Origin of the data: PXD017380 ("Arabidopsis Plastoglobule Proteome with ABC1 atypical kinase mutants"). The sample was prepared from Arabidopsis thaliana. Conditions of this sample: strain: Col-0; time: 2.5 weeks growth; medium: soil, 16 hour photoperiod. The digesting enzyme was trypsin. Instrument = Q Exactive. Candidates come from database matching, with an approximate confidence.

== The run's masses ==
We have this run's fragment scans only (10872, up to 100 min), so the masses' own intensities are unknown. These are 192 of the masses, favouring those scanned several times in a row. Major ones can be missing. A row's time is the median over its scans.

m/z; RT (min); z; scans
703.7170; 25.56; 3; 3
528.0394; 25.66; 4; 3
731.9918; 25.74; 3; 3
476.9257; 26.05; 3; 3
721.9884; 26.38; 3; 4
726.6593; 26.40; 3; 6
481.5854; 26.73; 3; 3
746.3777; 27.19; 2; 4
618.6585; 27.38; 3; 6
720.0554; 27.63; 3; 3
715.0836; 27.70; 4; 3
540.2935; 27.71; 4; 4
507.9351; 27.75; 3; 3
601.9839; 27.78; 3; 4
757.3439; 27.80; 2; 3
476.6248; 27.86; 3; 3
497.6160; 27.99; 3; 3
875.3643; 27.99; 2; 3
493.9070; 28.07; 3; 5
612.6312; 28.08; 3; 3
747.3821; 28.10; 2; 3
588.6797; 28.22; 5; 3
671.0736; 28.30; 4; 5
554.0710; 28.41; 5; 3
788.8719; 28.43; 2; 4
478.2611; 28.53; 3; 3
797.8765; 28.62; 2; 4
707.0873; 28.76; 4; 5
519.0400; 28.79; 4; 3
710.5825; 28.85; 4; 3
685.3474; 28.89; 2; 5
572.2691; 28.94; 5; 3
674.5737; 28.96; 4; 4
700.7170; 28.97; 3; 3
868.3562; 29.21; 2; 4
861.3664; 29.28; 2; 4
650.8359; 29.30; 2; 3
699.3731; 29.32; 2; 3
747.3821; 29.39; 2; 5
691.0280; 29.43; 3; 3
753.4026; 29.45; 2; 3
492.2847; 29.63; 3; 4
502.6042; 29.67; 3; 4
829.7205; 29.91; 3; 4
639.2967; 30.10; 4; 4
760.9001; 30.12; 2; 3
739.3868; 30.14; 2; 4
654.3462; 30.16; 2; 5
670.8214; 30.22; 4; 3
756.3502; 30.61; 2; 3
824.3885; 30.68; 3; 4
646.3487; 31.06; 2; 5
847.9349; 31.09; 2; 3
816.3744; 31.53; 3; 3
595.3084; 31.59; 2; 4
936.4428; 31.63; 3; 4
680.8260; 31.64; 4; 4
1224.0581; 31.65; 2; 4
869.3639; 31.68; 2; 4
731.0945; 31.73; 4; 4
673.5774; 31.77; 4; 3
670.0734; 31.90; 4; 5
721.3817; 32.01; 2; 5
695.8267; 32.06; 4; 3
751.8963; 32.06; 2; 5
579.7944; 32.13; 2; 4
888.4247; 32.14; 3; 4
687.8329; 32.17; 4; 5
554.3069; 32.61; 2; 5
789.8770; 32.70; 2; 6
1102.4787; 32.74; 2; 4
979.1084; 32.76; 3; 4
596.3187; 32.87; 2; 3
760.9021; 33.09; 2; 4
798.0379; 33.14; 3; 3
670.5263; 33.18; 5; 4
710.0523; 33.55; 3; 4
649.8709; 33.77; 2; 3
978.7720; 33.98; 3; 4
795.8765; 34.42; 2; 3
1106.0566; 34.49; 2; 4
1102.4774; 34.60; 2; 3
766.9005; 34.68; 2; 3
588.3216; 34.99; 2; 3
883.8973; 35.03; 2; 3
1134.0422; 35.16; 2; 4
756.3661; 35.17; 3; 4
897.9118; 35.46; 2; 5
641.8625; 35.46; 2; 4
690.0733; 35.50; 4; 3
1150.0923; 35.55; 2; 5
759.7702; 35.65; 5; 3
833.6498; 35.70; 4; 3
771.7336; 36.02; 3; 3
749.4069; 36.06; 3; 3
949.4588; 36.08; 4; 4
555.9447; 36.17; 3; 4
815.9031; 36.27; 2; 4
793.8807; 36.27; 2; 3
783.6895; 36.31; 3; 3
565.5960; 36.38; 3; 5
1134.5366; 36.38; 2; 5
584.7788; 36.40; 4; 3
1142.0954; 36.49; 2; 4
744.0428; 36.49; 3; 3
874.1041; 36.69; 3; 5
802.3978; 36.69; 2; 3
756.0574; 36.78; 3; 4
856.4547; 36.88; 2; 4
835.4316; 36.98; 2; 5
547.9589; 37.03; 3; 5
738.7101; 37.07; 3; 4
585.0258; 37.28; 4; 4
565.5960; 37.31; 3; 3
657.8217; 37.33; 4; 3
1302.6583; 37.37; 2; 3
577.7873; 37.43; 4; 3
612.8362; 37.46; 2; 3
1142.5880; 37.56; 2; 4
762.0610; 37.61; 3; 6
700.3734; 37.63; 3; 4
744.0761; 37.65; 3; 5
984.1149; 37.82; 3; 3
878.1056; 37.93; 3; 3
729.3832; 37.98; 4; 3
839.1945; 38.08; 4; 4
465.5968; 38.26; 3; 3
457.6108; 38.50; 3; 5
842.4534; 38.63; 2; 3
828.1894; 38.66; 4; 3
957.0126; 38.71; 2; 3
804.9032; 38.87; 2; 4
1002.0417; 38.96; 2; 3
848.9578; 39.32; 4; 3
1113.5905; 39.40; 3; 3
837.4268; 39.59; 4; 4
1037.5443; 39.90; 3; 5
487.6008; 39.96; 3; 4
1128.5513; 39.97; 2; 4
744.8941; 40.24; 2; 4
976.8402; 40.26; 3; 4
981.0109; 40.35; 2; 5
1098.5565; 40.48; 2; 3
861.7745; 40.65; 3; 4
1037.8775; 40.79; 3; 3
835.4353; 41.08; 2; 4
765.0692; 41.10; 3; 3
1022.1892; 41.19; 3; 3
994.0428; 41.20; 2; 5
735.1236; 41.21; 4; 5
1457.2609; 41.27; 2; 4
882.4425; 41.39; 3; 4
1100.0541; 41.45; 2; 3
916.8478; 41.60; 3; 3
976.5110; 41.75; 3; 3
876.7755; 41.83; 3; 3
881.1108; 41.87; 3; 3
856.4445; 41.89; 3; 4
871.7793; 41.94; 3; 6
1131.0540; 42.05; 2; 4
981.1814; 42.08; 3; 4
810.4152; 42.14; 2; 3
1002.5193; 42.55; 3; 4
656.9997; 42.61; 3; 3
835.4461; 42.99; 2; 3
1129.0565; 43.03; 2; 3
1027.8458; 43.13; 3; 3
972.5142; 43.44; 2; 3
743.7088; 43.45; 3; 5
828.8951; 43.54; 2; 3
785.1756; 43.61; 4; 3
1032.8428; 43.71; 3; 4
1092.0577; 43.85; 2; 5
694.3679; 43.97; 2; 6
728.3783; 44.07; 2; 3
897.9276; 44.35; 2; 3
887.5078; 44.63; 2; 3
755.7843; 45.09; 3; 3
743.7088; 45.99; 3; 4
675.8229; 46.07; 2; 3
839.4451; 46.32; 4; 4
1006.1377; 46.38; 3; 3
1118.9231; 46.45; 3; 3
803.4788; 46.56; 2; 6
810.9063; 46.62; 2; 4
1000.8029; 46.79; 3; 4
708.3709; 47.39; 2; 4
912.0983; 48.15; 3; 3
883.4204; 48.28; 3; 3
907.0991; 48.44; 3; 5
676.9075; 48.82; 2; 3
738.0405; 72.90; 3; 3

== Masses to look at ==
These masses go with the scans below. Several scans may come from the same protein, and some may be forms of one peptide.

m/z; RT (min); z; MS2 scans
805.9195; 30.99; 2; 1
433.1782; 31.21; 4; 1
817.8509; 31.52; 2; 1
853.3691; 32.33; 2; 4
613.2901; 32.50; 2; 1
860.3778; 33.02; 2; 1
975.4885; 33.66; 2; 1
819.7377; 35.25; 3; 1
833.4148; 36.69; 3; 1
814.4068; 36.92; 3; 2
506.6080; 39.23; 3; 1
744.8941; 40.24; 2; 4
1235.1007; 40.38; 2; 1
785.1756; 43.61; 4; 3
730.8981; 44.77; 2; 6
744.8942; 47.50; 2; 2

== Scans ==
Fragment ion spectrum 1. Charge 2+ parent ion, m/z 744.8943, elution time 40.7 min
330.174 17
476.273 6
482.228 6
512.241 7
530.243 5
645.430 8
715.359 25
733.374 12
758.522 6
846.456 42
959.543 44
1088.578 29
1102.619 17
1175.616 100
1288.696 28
Candidate: AEISELIT[Formyl]QLESK
Confidence: favoured, 70%
Alternatives: AEISELITQLES[Formyl]K (outside chance, 15%)
These differ only in where the modification sits.
From: Probable plastid-lipid-associated protein 1, chloroplastic (PAP1, O81439)
Marked peaks, assuming the first: 476.273: y4, 512.241: b5-H2O, 530.243: b5, 715.359: y6-H2O, 733.374: y6, 846.456: y7, 959.543: y8, 1088.578: y9, 1175.616: y10, 1288.696: y11

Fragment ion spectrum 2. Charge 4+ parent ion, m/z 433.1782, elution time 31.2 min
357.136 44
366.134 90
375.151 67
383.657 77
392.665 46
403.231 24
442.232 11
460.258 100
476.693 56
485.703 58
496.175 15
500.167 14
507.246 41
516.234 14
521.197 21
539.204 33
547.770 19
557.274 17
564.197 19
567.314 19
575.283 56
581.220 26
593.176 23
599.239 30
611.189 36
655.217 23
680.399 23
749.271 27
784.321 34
Candidate: ATDIDDEWGQDGVER, carrying an aluminium ion in place of three protons (+23.958 Da) at an undetermined site
Confidence: uncertain, 40%
From: Probable plastid-lipid-associated protein 1, chloroplastic (PAP1, O81439), if the peptide is right
Marked peaks: 383.657: y7-H2O²⁺, 392.665: y7²⁺, 403.231: y3, 460.258: y4, 476.693: y8-H2O²⁺, 485.703: y8²⁺, 516.234: b5, 581.220: y5-H2O, 599.239: y5, 784.321: y7

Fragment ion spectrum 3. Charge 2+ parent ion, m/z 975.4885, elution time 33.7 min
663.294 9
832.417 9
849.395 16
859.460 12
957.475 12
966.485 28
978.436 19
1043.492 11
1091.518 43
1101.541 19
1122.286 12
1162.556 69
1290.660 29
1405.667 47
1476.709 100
Candidate: STVSVADKAIESVEETER
Confidence: probable, 90%
From: Probable plastid-lipid-associated protein 1, chloroplastic (PAP1, O81439)
Marked peaks: 663.294: y5, 849.395: y7, 859.460: b9, 966.485: parent-H2O²⁺, 978.436: y8, 1091.518: y9, 1162.556: y10, 1290.660: y11, 1405.667: y12, 1476.709: y13

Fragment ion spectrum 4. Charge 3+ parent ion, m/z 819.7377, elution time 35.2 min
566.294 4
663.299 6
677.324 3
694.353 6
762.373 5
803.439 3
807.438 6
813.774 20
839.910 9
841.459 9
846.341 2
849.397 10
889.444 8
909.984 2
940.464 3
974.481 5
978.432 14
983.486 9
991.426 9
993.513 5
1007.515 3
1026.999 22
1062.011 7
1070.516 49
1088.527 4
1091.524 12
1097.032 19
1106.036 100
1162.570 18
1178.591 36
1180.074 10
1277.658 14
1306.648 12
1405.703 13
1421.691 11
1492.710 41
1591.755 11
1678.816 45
Candidate: VFASSSTVSVADKSIESVEETER
Confidence: secure, 99%
From: a variant or close relative of Probable plastid-lipid-associated protein 1, chloroplastic (PAP1, O81439)
Marked peaks: 663.299: y5, 839.910: y15²⁺, 849.397: y7, 889.444: y16²⁺, 974.481: y18-H2O²⁺, 978.432: y8, 983.486: y18²⁺, 1026.999: b20²⁺, 1062.011: y20-NH3²⁺, 1070.516: y20²⁺, 1091.524: y9, 1097.032: y21-H2O²⁺, 1106.036: y21²⁺, 1306.648: y11, 1492.710: y13, 1678.816: y15

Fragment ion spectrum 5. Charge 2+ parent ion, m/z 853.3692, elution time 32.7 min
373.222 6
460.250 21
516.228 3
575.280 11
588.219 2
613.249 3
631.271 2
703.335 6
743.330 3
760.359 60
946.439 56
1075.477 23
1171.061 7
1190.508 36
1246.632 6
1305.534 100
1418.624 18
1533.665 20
Candidate: ATDIDDEWGQDGVER
Confidence: secure, 99%
From: Probable plastid-lipid-associated protein 1, chloroplastic (PAP1, O81439)
Marked peaks: 460.250: y4, 516.228: b5, 575.280: y5, 613.249: b6-H2O, 703.335: y6, 743.330: y7-NH3, 760.359: y7, 946.439: y8, 1075.477: y9, 1190.508: y10, 1305.534: y11, 1418.624: y12, 1533.665: y13

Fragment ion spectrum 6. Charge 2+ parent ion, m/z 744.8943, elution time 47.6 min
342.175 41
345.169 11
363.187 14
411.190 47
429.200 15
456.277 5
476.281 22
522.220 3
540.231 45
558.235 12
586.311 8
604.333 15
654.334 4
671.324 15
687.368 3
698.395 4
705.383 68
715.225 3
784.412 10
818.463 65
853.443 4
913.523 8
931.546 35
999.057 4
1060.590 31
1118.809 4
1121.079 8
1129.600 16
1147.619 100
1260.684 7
Candidate: [Formyl]-AEISELITQLESK
Confidence: probable, 85%
From: Probable plastid-lipid-associated protein 1, chloroplastic (PAP1, O81439)
Marked peaks: 363.187: y3, 411.190: b4-H2O, 429.200: b4, 476.281: y4, 540.231: b5-H2O, 558.235: b5, 586.311: y5-H2O, 604.333: y5, 671.324: b6, 687.368: y6-H2O, 705.383: y6, 784.412: b7, 818.463: y7, 913.523: y8-H2O, 931.546: y8, 1060.590: y9, 1129.600: y10-H2O, 1147.619: y10, 1260.684: y11

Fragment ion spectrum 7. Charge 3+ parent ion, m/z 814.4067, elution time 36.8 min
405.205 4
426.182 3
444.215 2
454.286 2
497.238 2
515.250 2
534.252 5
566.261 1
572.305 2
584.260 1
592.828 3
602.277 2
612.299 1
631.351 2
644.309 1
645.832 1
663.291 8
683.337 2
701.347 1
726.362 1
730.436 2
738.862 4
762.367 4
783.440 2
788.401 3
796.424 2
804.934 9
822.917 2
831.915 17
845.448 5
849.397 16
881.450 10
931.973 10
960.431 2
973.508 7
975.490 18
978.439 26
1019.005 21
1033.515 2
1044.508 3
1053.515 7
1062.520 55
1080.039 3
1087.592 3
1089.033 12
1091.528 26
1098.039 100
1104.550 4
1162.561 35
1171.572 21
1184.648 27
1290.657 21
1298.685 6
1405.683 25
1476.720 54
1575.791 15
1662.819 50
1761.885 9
Relative to scan 3, this peptide measures about 491.24 Da heavier. Shared peaks include scan 3's y5, y7, y8, y9, y10, y11, y12 and y13.
Candidate: VFASSSTVSVADKAIESVEETER
Confidence: secure, 99%
From: Probable plastid-lipid-associated protein 1, chloroplastic (PAP1, O81439)
Marked peaks: 534.252: y4, 645.832: y11²⁺, 663.291: y5, 738.862: y13²⁺, 762.367: y6, 788.401: y14²⁺, 822.917: y15-H2O²⁺, 831.915: y15²⁺, 849.397: y7, 881.450: y16²⁺, 931.973: y17²⁺, 960.431: y8-H2O, 975.490: y18²⁺, 978.439: y8, 1019.005: b20²⁺, 1053.515: y20-H2O²⁺, 1062.520: y20²⁺, 1089.033: y21-H2O²⁺, 1091.528: y9, 1098.039: y21²⁺, 1162.561: y10, 1171.572: y22²⁺, 1290.657: y11, 1405.683: y12, 1476.720: y13, 1575.791: y14, 1662.819: y15, 1761.885: y16

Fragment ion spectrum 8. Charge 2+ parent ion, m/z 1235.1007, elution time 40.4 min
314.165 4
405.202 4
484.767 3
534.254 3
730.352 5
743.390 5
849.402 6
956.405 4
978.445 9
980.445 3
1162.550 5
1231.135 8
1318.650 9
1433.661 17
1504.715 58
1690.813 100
Candidate: VFASSSTVSVADK[Formyl]AIESVEETER
Confidence: uncertain, 40%
From: Probable plastid-lipid-associated protein 1, chloroplastic (PAP1, O81439), if the peptide is right
Marked peaks: 405.202: y3, 534.254: y4, 849.402: y7, 978.445: y8, 1162.550: y10, 1318.650: y11, 1433.661: y12, 1504.715: y13, 1690.813: y15

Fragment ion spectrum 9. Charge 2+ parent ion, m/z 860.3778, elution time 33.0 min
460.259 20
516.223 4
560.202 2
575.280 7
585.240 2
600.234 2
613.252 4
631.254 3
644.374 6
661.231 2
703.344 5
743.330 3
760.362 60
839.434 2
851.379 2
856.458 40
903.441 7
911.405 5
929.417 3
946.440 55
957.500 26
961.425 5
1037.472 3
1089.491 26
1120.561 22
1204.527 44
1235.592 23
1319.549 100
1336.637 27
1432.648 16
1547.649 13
Compared with scan 5, this peptide measures about 14.02 Da heavier. Shared peaks include that scan's b5, y4, y5, y6, y7 and y8. Moved by the same mass: that scan's y9 to 1089.491, y10 to 1204.527, y11 to 1319.549, y12 to 1432.648, y13 to 1547.649.
Candidate: ATDIDDE[Methyl]WGQDGVER
Confidence: probable, 90%
From: Probable plastid-lipid-associated protein 1, chloroplastic (PAP1, O81439)
Marked peaks: 460.259: y4, 516.223: b5, 560.202: DDE[Methyl]W internal, 575.280: y5, 613.252: b6-H2O, 631.254: b6, 703.344: y6, 743.330: y7-NH3, 760.362: y7, 851.379: parent-H2O²⁺, 929.417: y8-NH3, 946.440: y8, 1089.491: y9, 1204.527: y10, 1319.549: y11, 1432.648: y12, 1547.649: y13

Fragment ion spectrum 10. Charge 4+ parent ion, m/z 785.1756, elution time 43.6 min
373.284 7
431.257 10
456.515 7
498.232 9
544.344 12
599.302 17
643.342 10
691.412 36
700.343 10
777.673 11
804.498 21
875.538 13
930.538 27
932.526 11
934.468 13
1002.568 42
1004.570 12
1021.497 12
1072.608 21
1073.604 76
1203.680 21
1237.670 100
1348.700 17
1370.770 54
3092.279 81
Candidate: AEISELITQLESKNPTPAPNEALFLLNGK
Confidence: probable, 90%
From: Probable plastid-lipid-associated protein 1, chloroplastic (PAP1, O81439)
Marked peaks: 431.257: y4, 544.344: y5, 643.342: b6, 691.412: y6, 804.498: y7, 875.538: y8, 1004.570: y9

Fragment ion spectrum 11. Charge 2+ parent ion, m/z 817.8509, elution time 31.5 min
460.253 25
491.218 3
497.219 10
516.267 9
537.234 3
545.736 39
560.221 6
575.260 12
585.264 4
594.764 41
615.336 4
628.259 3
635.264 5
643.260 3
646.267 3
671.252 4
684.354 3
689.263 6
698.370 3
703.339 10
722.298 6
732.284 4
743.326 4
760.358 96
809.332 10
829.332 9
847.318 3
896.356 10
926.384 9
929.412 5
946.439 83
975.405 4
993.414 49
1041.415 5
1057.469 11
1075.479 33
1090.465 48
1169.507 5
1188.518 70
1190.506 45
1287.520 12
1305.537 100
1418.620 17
Compared with scan 5, this peptide measures about 71.04 Da lighter. The peaks in common include scan 5's y4, y6, y7, y8, y9, y10, y11 and y12.
Candidate: TDIDDEWGQDGVER
Confidence: secure, 99%
From: Probable plastid-lipid-associated protein 1, chloroplastic (PAP1, O81439)
Marked peaks: 460.253: y4, 560.221: b5, 671.252: b6-H2O, 689.263: b6, 703.339: y6, 743.326: y7-NH3, 760.358: y7, 809.332: parent-NH3²⁺, 929.412: y8-NH3, 946.439: y8, 1057.469: y9-H2O, 1075.479: y9, 1190.506: y10, 1287.520: y11-H2O, 1305.537: y11, 1418.620: y12

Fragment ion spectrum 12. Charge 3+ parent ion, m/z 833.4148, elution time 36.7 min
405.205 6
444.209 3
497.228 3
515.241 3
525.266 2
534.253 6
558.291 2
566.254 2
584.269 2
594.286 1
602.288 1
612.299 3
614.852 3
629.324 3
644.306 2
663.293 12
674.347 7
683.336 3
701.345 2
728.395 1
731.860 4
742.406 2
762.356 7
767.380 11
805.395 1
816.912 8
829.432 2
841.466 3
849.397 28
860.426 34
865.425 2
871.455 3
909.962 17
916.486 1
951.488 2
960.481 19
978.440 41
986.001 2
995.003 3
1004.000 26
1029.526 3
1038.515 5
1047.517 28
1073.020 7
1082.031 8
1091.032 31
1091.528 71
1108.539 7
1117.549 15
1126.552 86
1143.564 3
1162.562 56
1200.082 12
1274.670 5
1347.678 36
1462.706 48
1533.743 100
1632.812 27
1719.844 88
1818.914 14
Compared with scan 7, this peptide measures about 57.02 Da heavier. The peaks in common include scan 7's y4, y5, y7, y8, y9 and y10. Shifted by that mass, divided by the ion's charge: scan 7's b20²⁺ to 1047.517, y11 to 1347.678, y11²⁺ to 674.347, y12 to 1462.706, y13 to 1533.743.
Candidate: VFASSSTVSVADK[Carbamidomethyl]AIESVEETER
Confidence: favoured, 75%
From: Probable plastid-lipid-associated protein 1, chloroplastic (PAP1, O81439), if the peptide is right
Marked peaks: 534.253: y4, 663.293: y5, 674.347: y11²⁺, 731.860: y12²⁺, 767.380: y13²⁺, 816.912: y14²⁺, 849.397: y7, 860.426: y15²⁺, 909.962: y16²⁺, 951.488: y17-H2O²⁺, 960.481: y17²⁺, 978.440: y8, 995.003: y18-H2O²⁺, 1004.000: y18²⁺, 1038.515: b20-H2O²⁺, 1047.517: b20²⁺, 1082.031: y20-H2O²⁺, 1091.032: y20²⁺, 1091.528: y9, 1117.549: y21-H2O²⁺, 1126.552: y21²⁺, 1162.562: y10, 1200.082: y22²⁺, 1347.678: y11, 1462.706: y12, 1533.743: y13, 1632.812: y14, 1719.844: y15, 1818.914: y16

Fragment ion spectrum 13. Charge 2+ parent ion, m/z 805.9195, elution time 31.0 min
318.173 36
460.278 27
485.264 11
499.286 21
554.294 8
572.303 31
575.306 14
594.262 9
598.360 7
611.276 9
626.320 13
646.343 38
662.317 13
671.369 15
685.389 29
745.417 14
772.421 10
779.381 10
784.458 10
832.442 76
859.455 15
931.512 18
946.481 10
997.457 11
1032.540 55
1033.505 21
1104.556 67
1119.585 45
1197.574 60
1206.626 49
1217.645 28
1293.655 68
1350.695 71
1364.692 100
Against scan 7, this peptide measures about 830.37 Da lighter. Shifted by that mass: scan 7's y11 to 460.278 (y4 here), y12 to 575.306 (y5 here), y13 to 646.343 (y6 here), y14 to 745.417 (y7 here), y15 to 832.442 (y8 here).
Candidate: VFASSSTVSVADKAIE
Confidence: secure, 99%
From: Probable plastid-lipid-associated protein 1, chloroplastic (PAP1, O81439)
Marked peaks: 460.278: y4, 575.306: y5, 646.343: y6, 662.317: b7-H2O, 745.417: y7, 832.442: y8, 931.512: y9, 1119.585: y11, 1206.626: y12, 1293.655: y13, 1350.695: b14, 1364.692: y14

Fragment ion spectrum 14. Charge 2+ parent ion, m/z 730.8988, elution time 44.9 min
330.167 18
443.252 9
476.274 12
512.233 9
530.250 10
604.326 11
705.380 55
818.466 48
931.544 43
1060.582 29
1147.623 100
Against scan 6, this peptide measures about 27.99 Da lighter. Recurring here: that scan's y4, y5, y6, y7, y8, y9 and y10. Shifted by that mass: scan 6's b5 to 530.250.
Candidate: AEISELITQLESK
Confidence: secure, 99%
From: Probable plastid-lipid-associated protein 1, chloroplastic (PAP1, O81439)
Marked peaks: 330.167: EIS internal, 443.252: ISEL internal, 476.274: y4, 512.233: b5-H2O, 530.250: b5, 604.326: y5, 705.380: y6, 818.466: y7, 931.544: y8, 1060.582: y9, 1147.623: y10

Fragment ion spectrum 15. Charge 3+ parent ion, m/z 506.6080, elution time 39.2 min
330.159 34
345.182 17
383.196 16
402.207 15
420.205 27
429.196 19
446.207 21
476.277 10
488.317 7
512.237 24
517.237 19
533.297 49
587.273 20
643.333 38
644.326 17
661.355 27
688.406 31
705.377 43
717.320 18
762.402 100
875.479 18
Candidate: AEISELITQLE[Carbamidomethyl]SK
Confidence: outside chance, 25%
Alternatives: AEISELITQLESK[Carbamidomethyl] (outside chance, 15%)
These differ only in where the modification sits.
From: Probable plastid-lipid-associated protein 1, chloroplastic (PAP1, O81439), if the peptide is right
Marked peaks, assuming the first: 383.196: b4-H2O, 420.205: y3, 512.237: b5-H2O, 533.297: y4, 643.333: b6, 644.326: y5-NH3, 661.355: y5, 762.402: y6, 875.479: y7

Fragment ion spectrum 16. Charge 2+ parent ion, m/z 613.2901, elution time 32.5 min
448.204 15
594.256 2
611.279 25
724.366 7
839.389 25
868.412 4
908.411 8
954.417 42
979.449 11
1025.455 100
Candidate: SLADS[Formyl]LYGTDR
Confidence: probable, 90%
From: Probable plastid-lipid-associated protein 1, chloroplastic (PAP1, O81439)
Marked peaks: 594.256: y5-NH3, 611.279: y5, 724.366: y6, 839.389: y7, 954.417: y8, 1025.455: y9

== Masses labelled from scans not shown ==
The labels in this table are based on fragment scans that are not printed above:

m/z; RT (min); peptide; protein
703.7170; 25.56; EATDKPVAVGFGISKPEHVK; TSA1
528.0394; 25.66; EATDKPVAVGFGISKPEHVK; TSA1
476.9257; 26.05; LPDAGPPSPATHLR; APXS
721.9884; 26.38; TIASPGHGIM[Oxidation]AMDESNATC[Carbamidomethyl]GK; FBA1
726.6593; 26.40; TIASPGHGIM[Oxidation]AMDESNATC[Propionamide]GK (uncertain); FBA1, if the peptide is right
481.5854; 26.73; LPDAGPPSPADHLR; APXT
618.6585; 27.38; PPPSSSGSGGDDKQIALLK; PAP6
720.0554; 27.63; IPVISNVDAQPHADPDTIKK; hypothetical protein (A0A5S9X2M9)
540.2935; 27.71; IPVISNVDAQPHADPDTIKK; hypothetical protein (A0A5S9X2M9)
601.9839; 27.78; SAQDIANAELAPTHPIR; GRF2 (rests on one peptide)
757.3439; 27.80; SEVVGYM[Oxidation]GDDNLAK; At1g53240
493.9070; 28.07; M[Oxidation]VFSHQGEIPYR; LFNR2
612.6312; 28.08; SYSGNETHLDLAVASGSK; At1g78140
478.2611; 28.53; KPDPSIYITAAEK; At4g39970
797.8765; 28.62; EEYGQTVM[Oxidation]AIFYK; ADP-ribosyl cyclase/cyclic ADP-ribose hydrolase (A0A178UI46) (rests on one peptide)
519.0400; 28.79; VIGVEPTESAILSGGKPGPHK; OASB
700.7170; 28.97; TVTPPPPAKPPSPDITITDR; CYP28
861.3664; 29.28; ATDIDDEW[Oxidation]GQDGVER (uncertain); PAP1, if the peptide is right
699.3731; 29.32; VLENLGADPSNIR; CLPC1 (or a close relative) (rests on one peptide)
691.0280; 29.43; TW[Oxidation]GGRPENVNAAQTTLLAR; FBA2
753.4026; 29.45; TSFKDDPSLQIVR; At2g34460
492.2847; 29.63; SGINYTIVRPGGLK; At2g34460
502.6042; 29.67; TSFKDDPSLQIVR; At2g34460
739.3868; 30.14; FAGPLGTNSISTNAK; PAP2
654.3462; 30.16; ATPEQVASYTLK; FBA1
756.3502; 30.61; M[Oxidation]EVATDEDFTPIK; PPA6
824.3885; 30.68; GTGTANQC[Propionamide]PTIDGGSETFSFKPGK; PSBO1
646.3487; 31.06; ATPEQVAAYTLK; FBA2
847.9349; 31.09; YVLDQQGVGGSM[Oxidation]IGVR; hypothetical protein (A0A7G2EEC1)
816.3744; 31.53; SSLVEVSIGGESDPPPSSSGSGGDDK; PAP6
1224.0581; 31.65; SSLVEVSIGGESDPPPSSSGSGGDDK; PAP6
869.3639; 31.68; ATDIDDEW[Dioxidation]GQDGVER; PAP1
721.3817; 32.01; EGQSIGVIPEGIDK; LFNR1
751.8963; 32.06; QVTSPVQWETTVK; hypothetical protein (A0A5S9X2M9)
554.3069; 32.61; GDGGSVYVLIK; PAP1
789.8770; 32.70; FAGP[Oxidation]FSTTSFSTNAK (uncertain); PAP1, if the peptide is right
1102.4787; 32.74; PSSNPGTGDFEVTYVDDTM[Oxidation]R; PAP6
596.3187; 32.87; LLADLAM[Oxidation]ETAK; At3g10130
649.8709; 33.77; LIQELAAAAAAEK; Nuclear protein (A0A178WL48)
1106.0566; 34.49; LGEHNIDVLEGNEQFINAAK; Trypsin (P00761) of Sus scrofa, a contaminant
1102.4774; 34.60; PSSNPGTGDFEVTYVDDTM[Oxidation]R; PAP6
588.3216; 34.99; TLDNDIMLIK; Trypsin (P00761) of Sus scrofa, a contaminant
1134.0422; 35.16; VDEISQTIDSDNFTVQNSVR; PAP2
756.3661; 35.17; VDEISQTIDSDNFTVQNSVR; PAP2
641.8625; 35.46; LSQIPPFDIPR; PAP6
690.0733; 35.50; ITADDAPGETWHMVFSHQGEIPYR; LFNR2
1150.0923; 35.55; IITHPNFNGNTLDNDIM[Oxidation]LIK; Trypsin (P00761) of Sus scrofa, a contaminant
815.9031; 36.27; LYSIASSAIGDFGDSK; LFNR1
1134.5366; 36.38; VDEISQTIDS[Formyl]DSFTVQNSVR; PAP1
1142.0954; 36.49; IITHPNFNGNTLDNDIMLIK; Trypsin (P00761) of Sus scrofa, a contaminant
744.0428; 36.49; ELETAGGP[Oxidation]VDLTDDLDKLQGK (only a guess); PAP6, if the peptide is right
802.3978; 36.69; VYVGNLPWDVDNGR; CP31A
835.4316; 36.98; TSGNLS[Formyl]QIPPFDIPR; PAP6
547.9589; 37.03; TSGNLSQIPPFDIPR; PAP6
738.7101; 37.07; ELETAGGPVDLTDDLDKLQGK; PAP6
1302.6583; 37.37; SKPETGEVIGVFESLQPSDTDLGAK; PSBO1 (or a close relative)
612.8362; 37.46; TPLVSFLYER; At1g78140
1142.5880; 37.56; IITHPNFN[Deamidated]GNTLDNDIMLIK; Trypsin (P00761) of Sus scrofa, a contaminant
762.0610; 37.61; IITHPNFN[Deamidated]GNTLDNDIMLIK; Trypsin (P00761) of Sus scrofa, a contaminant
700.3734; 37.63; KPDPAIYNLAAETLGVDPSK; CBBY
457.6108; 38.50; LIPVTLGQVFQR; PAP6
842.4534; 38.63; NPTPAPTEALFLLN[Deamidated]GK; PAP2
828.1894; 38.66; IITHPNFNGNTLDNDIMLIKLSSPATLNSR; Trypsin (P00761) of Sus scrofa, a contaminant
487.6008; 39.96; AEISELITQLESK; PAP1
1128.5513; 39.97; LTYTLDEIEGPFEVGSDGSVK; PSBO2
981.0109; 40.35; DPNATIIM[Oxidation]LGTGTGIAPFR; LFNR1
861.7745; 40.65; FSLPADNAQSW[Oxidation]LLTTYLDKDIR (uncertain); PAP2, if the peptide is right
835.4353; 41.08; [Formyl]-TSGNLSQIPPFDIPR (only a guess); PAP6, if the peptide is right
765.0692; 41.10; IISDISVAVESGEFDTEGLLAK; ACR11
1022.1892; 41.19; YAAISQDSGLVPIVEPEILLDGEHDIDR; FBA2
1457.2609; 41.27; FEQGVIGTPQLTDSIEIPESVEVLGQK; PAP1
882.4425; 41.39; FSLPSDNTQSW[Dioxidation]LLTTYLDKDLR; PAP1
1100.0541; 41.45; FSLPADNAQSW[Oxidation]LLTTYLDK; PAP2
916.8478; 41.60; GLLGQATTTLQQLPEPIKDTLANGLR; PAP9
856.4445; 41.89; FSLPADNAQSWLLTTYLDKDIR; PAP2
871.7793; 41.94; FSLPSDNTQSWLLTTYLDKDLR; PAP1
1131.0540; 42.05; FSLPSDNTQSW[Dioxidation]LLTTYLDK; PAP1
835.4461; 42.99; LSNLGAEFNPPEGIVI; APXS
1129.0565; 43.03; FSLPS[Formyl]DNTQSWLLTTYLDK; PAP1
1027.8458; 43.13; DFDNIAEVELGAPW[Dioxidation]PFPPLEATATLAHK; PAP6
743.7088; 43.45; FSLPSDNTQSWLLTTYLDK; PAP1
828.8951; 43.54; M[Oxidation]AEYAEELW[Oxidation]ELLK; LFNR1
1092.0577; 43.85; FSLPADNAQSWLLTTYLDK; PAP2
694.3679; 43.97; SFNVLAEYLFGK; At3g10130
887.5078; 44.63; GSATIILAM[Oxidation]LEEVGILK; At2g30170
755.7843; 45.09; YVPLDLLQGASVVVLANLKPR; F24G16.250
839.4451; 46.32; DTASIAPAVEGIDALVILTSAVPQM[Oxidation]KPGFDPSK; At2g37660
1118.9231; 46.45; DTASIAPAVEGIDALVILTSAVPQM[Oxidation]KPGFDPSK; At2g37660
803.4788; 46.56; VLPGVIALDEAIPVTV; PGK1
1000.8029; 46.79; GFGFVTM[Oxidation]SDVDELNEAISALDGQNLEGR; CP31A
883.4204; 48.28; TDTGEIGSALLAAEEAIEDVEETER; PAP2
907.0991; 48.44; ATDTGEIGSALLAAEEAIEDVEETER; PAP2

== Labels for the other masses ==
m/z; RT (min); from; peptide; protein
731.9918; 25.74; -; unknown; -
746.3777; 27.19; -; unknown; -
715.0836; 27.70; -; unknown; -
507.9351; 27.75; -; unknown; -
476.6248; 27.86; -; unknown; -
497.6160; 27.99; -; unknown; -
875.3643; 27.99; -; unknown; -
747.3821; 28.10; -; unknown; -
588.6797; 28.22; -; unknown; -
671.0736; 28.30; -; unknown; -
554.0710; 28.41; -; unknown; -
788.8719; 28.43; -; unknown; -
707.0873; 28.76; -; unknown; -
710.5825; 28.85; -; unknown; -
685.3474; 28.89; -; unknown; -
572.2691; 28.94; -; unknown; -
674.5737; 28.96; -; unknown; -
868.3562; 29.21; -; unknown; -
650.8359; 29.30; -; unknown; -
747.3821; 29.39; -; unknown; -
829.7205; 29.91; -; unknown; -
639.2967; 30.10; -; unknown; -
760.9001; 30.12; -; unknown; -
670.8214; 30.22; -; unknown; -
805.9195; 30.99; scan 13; VFASSSTVSVADKAIE; PAP1
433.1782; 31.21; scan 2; ATDIDDEWGQDGVER and an aluminium ion in place of three protons (+23.958 Da), position not fixed by the fragments (only a guess); PAP1, if the peptide is right
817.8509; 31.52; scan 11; TDIDDEWGQDGVER; PAP1
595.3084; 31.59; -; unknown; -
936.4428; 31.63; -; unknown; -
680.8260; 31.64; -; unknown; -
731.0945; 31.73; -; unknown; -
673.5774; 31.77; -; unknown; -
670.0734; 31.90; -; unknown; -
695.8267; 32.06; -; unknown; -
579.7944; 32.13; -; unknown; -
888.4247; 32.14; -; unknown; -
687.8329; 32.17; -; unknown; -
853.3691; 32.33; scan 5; ATDIDDEWGQDGVER; PAP1
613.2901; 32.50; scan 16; SLADS[Formyl]LYGTDR; PAP1
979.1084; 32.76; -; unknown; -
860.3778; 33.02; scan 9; ATDIDDE[Methyl]WGQDGVER; PAP1
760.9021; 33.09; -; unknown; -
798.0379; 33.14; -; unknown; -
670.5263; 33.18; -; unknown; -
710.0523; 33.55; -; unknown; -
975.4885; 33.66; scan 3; STVSVADKAIESVEETER; PAP1
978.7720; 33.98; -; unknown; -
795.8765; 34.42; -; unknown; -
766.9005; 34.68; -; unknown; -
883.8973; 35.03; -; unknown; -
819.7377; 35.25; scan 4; VFASSSTVSVADKSIESVEETER; a variant or close relative of PAP1
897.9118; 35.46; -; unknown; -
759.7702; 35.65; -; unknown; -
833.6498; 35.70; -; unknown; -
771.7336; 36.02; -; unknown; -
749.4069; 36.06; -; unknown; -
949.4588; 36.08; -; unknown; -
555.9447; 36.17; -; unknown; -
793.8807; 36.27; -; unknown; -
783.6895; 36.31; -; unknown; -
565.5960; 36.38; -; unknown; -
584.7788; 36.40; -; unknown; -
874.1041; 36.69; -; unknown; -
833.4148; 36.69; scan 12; VFASSSTVSVADK[Carbamidomethyl]AIESVEETER (uncertain); PAP1, if the peptide is right
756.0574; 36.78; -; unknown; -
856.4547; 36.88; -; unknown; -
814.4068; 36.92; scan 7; VFASSSTVSVADKAIESVEETER; PAP1
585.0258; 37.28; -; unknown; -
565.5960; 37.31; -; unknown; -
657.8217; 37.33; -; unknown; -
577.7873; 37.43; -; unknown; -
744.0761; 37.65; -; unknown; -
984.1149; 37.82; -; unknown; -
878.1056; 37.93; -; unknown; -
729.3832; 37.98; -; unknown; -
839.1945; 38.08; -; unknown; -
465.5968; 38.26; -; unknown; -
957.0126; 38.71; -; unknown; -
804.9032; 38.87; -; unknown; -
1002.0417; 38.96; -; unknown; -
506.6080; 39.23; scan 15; AEISELITQLE[Carbamidomethyl]SK (only a guess); PAP1, if the peptide is right
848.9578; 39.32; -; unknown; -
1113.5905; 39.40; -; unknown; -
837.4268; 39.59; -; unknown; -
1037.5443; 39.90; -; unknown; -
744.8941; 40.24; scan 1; AEISELIT[Formyl]QLESK (site uncertain); PAP1
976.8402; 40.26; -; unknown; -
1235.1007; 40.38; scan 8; VFASSSTVSVADK[Formyl]AIESVEETER (only a guess); PAP1, if the peptide is right
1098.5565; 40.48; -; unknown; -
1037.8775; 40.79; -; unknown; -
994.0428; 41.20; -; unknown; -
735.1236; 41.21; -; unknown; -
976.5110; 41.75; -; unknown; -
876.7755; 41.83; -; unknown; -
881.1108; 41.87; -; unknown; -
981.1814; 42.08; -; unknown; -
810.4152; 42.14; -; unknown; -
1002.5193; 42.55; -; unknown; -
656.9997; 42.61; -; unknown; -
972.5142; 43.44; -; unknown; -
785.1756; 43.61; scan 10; AEISELITQLESKNPTPAPNEALFLLNGK; PAP1
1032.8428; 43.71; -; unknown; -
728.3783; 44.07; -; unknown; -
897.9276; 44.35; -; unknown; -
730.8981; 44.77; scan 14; AEISELITQLESK; PAP1
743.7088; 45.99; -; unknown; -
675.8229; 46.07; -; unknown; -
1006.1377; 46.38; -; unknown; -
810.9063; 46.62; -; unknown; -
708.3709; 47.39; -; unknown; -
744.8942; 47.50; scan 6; [Formyl]-AEISELITQLESK; PAP1
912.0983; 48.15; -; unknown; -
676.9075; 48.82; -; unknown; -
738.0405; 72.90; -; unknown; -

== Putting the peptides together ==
- Scans 1, 3, 4, 5, 6, 7, 9, 10, 11, 13, 14 and 16: 9 peptides of Probable plastid-lipid-associated protein 1, chloroplastic (PAP1, O81439) or of its close relatives. Scans 2, 8, 12 and 15 may belong here too.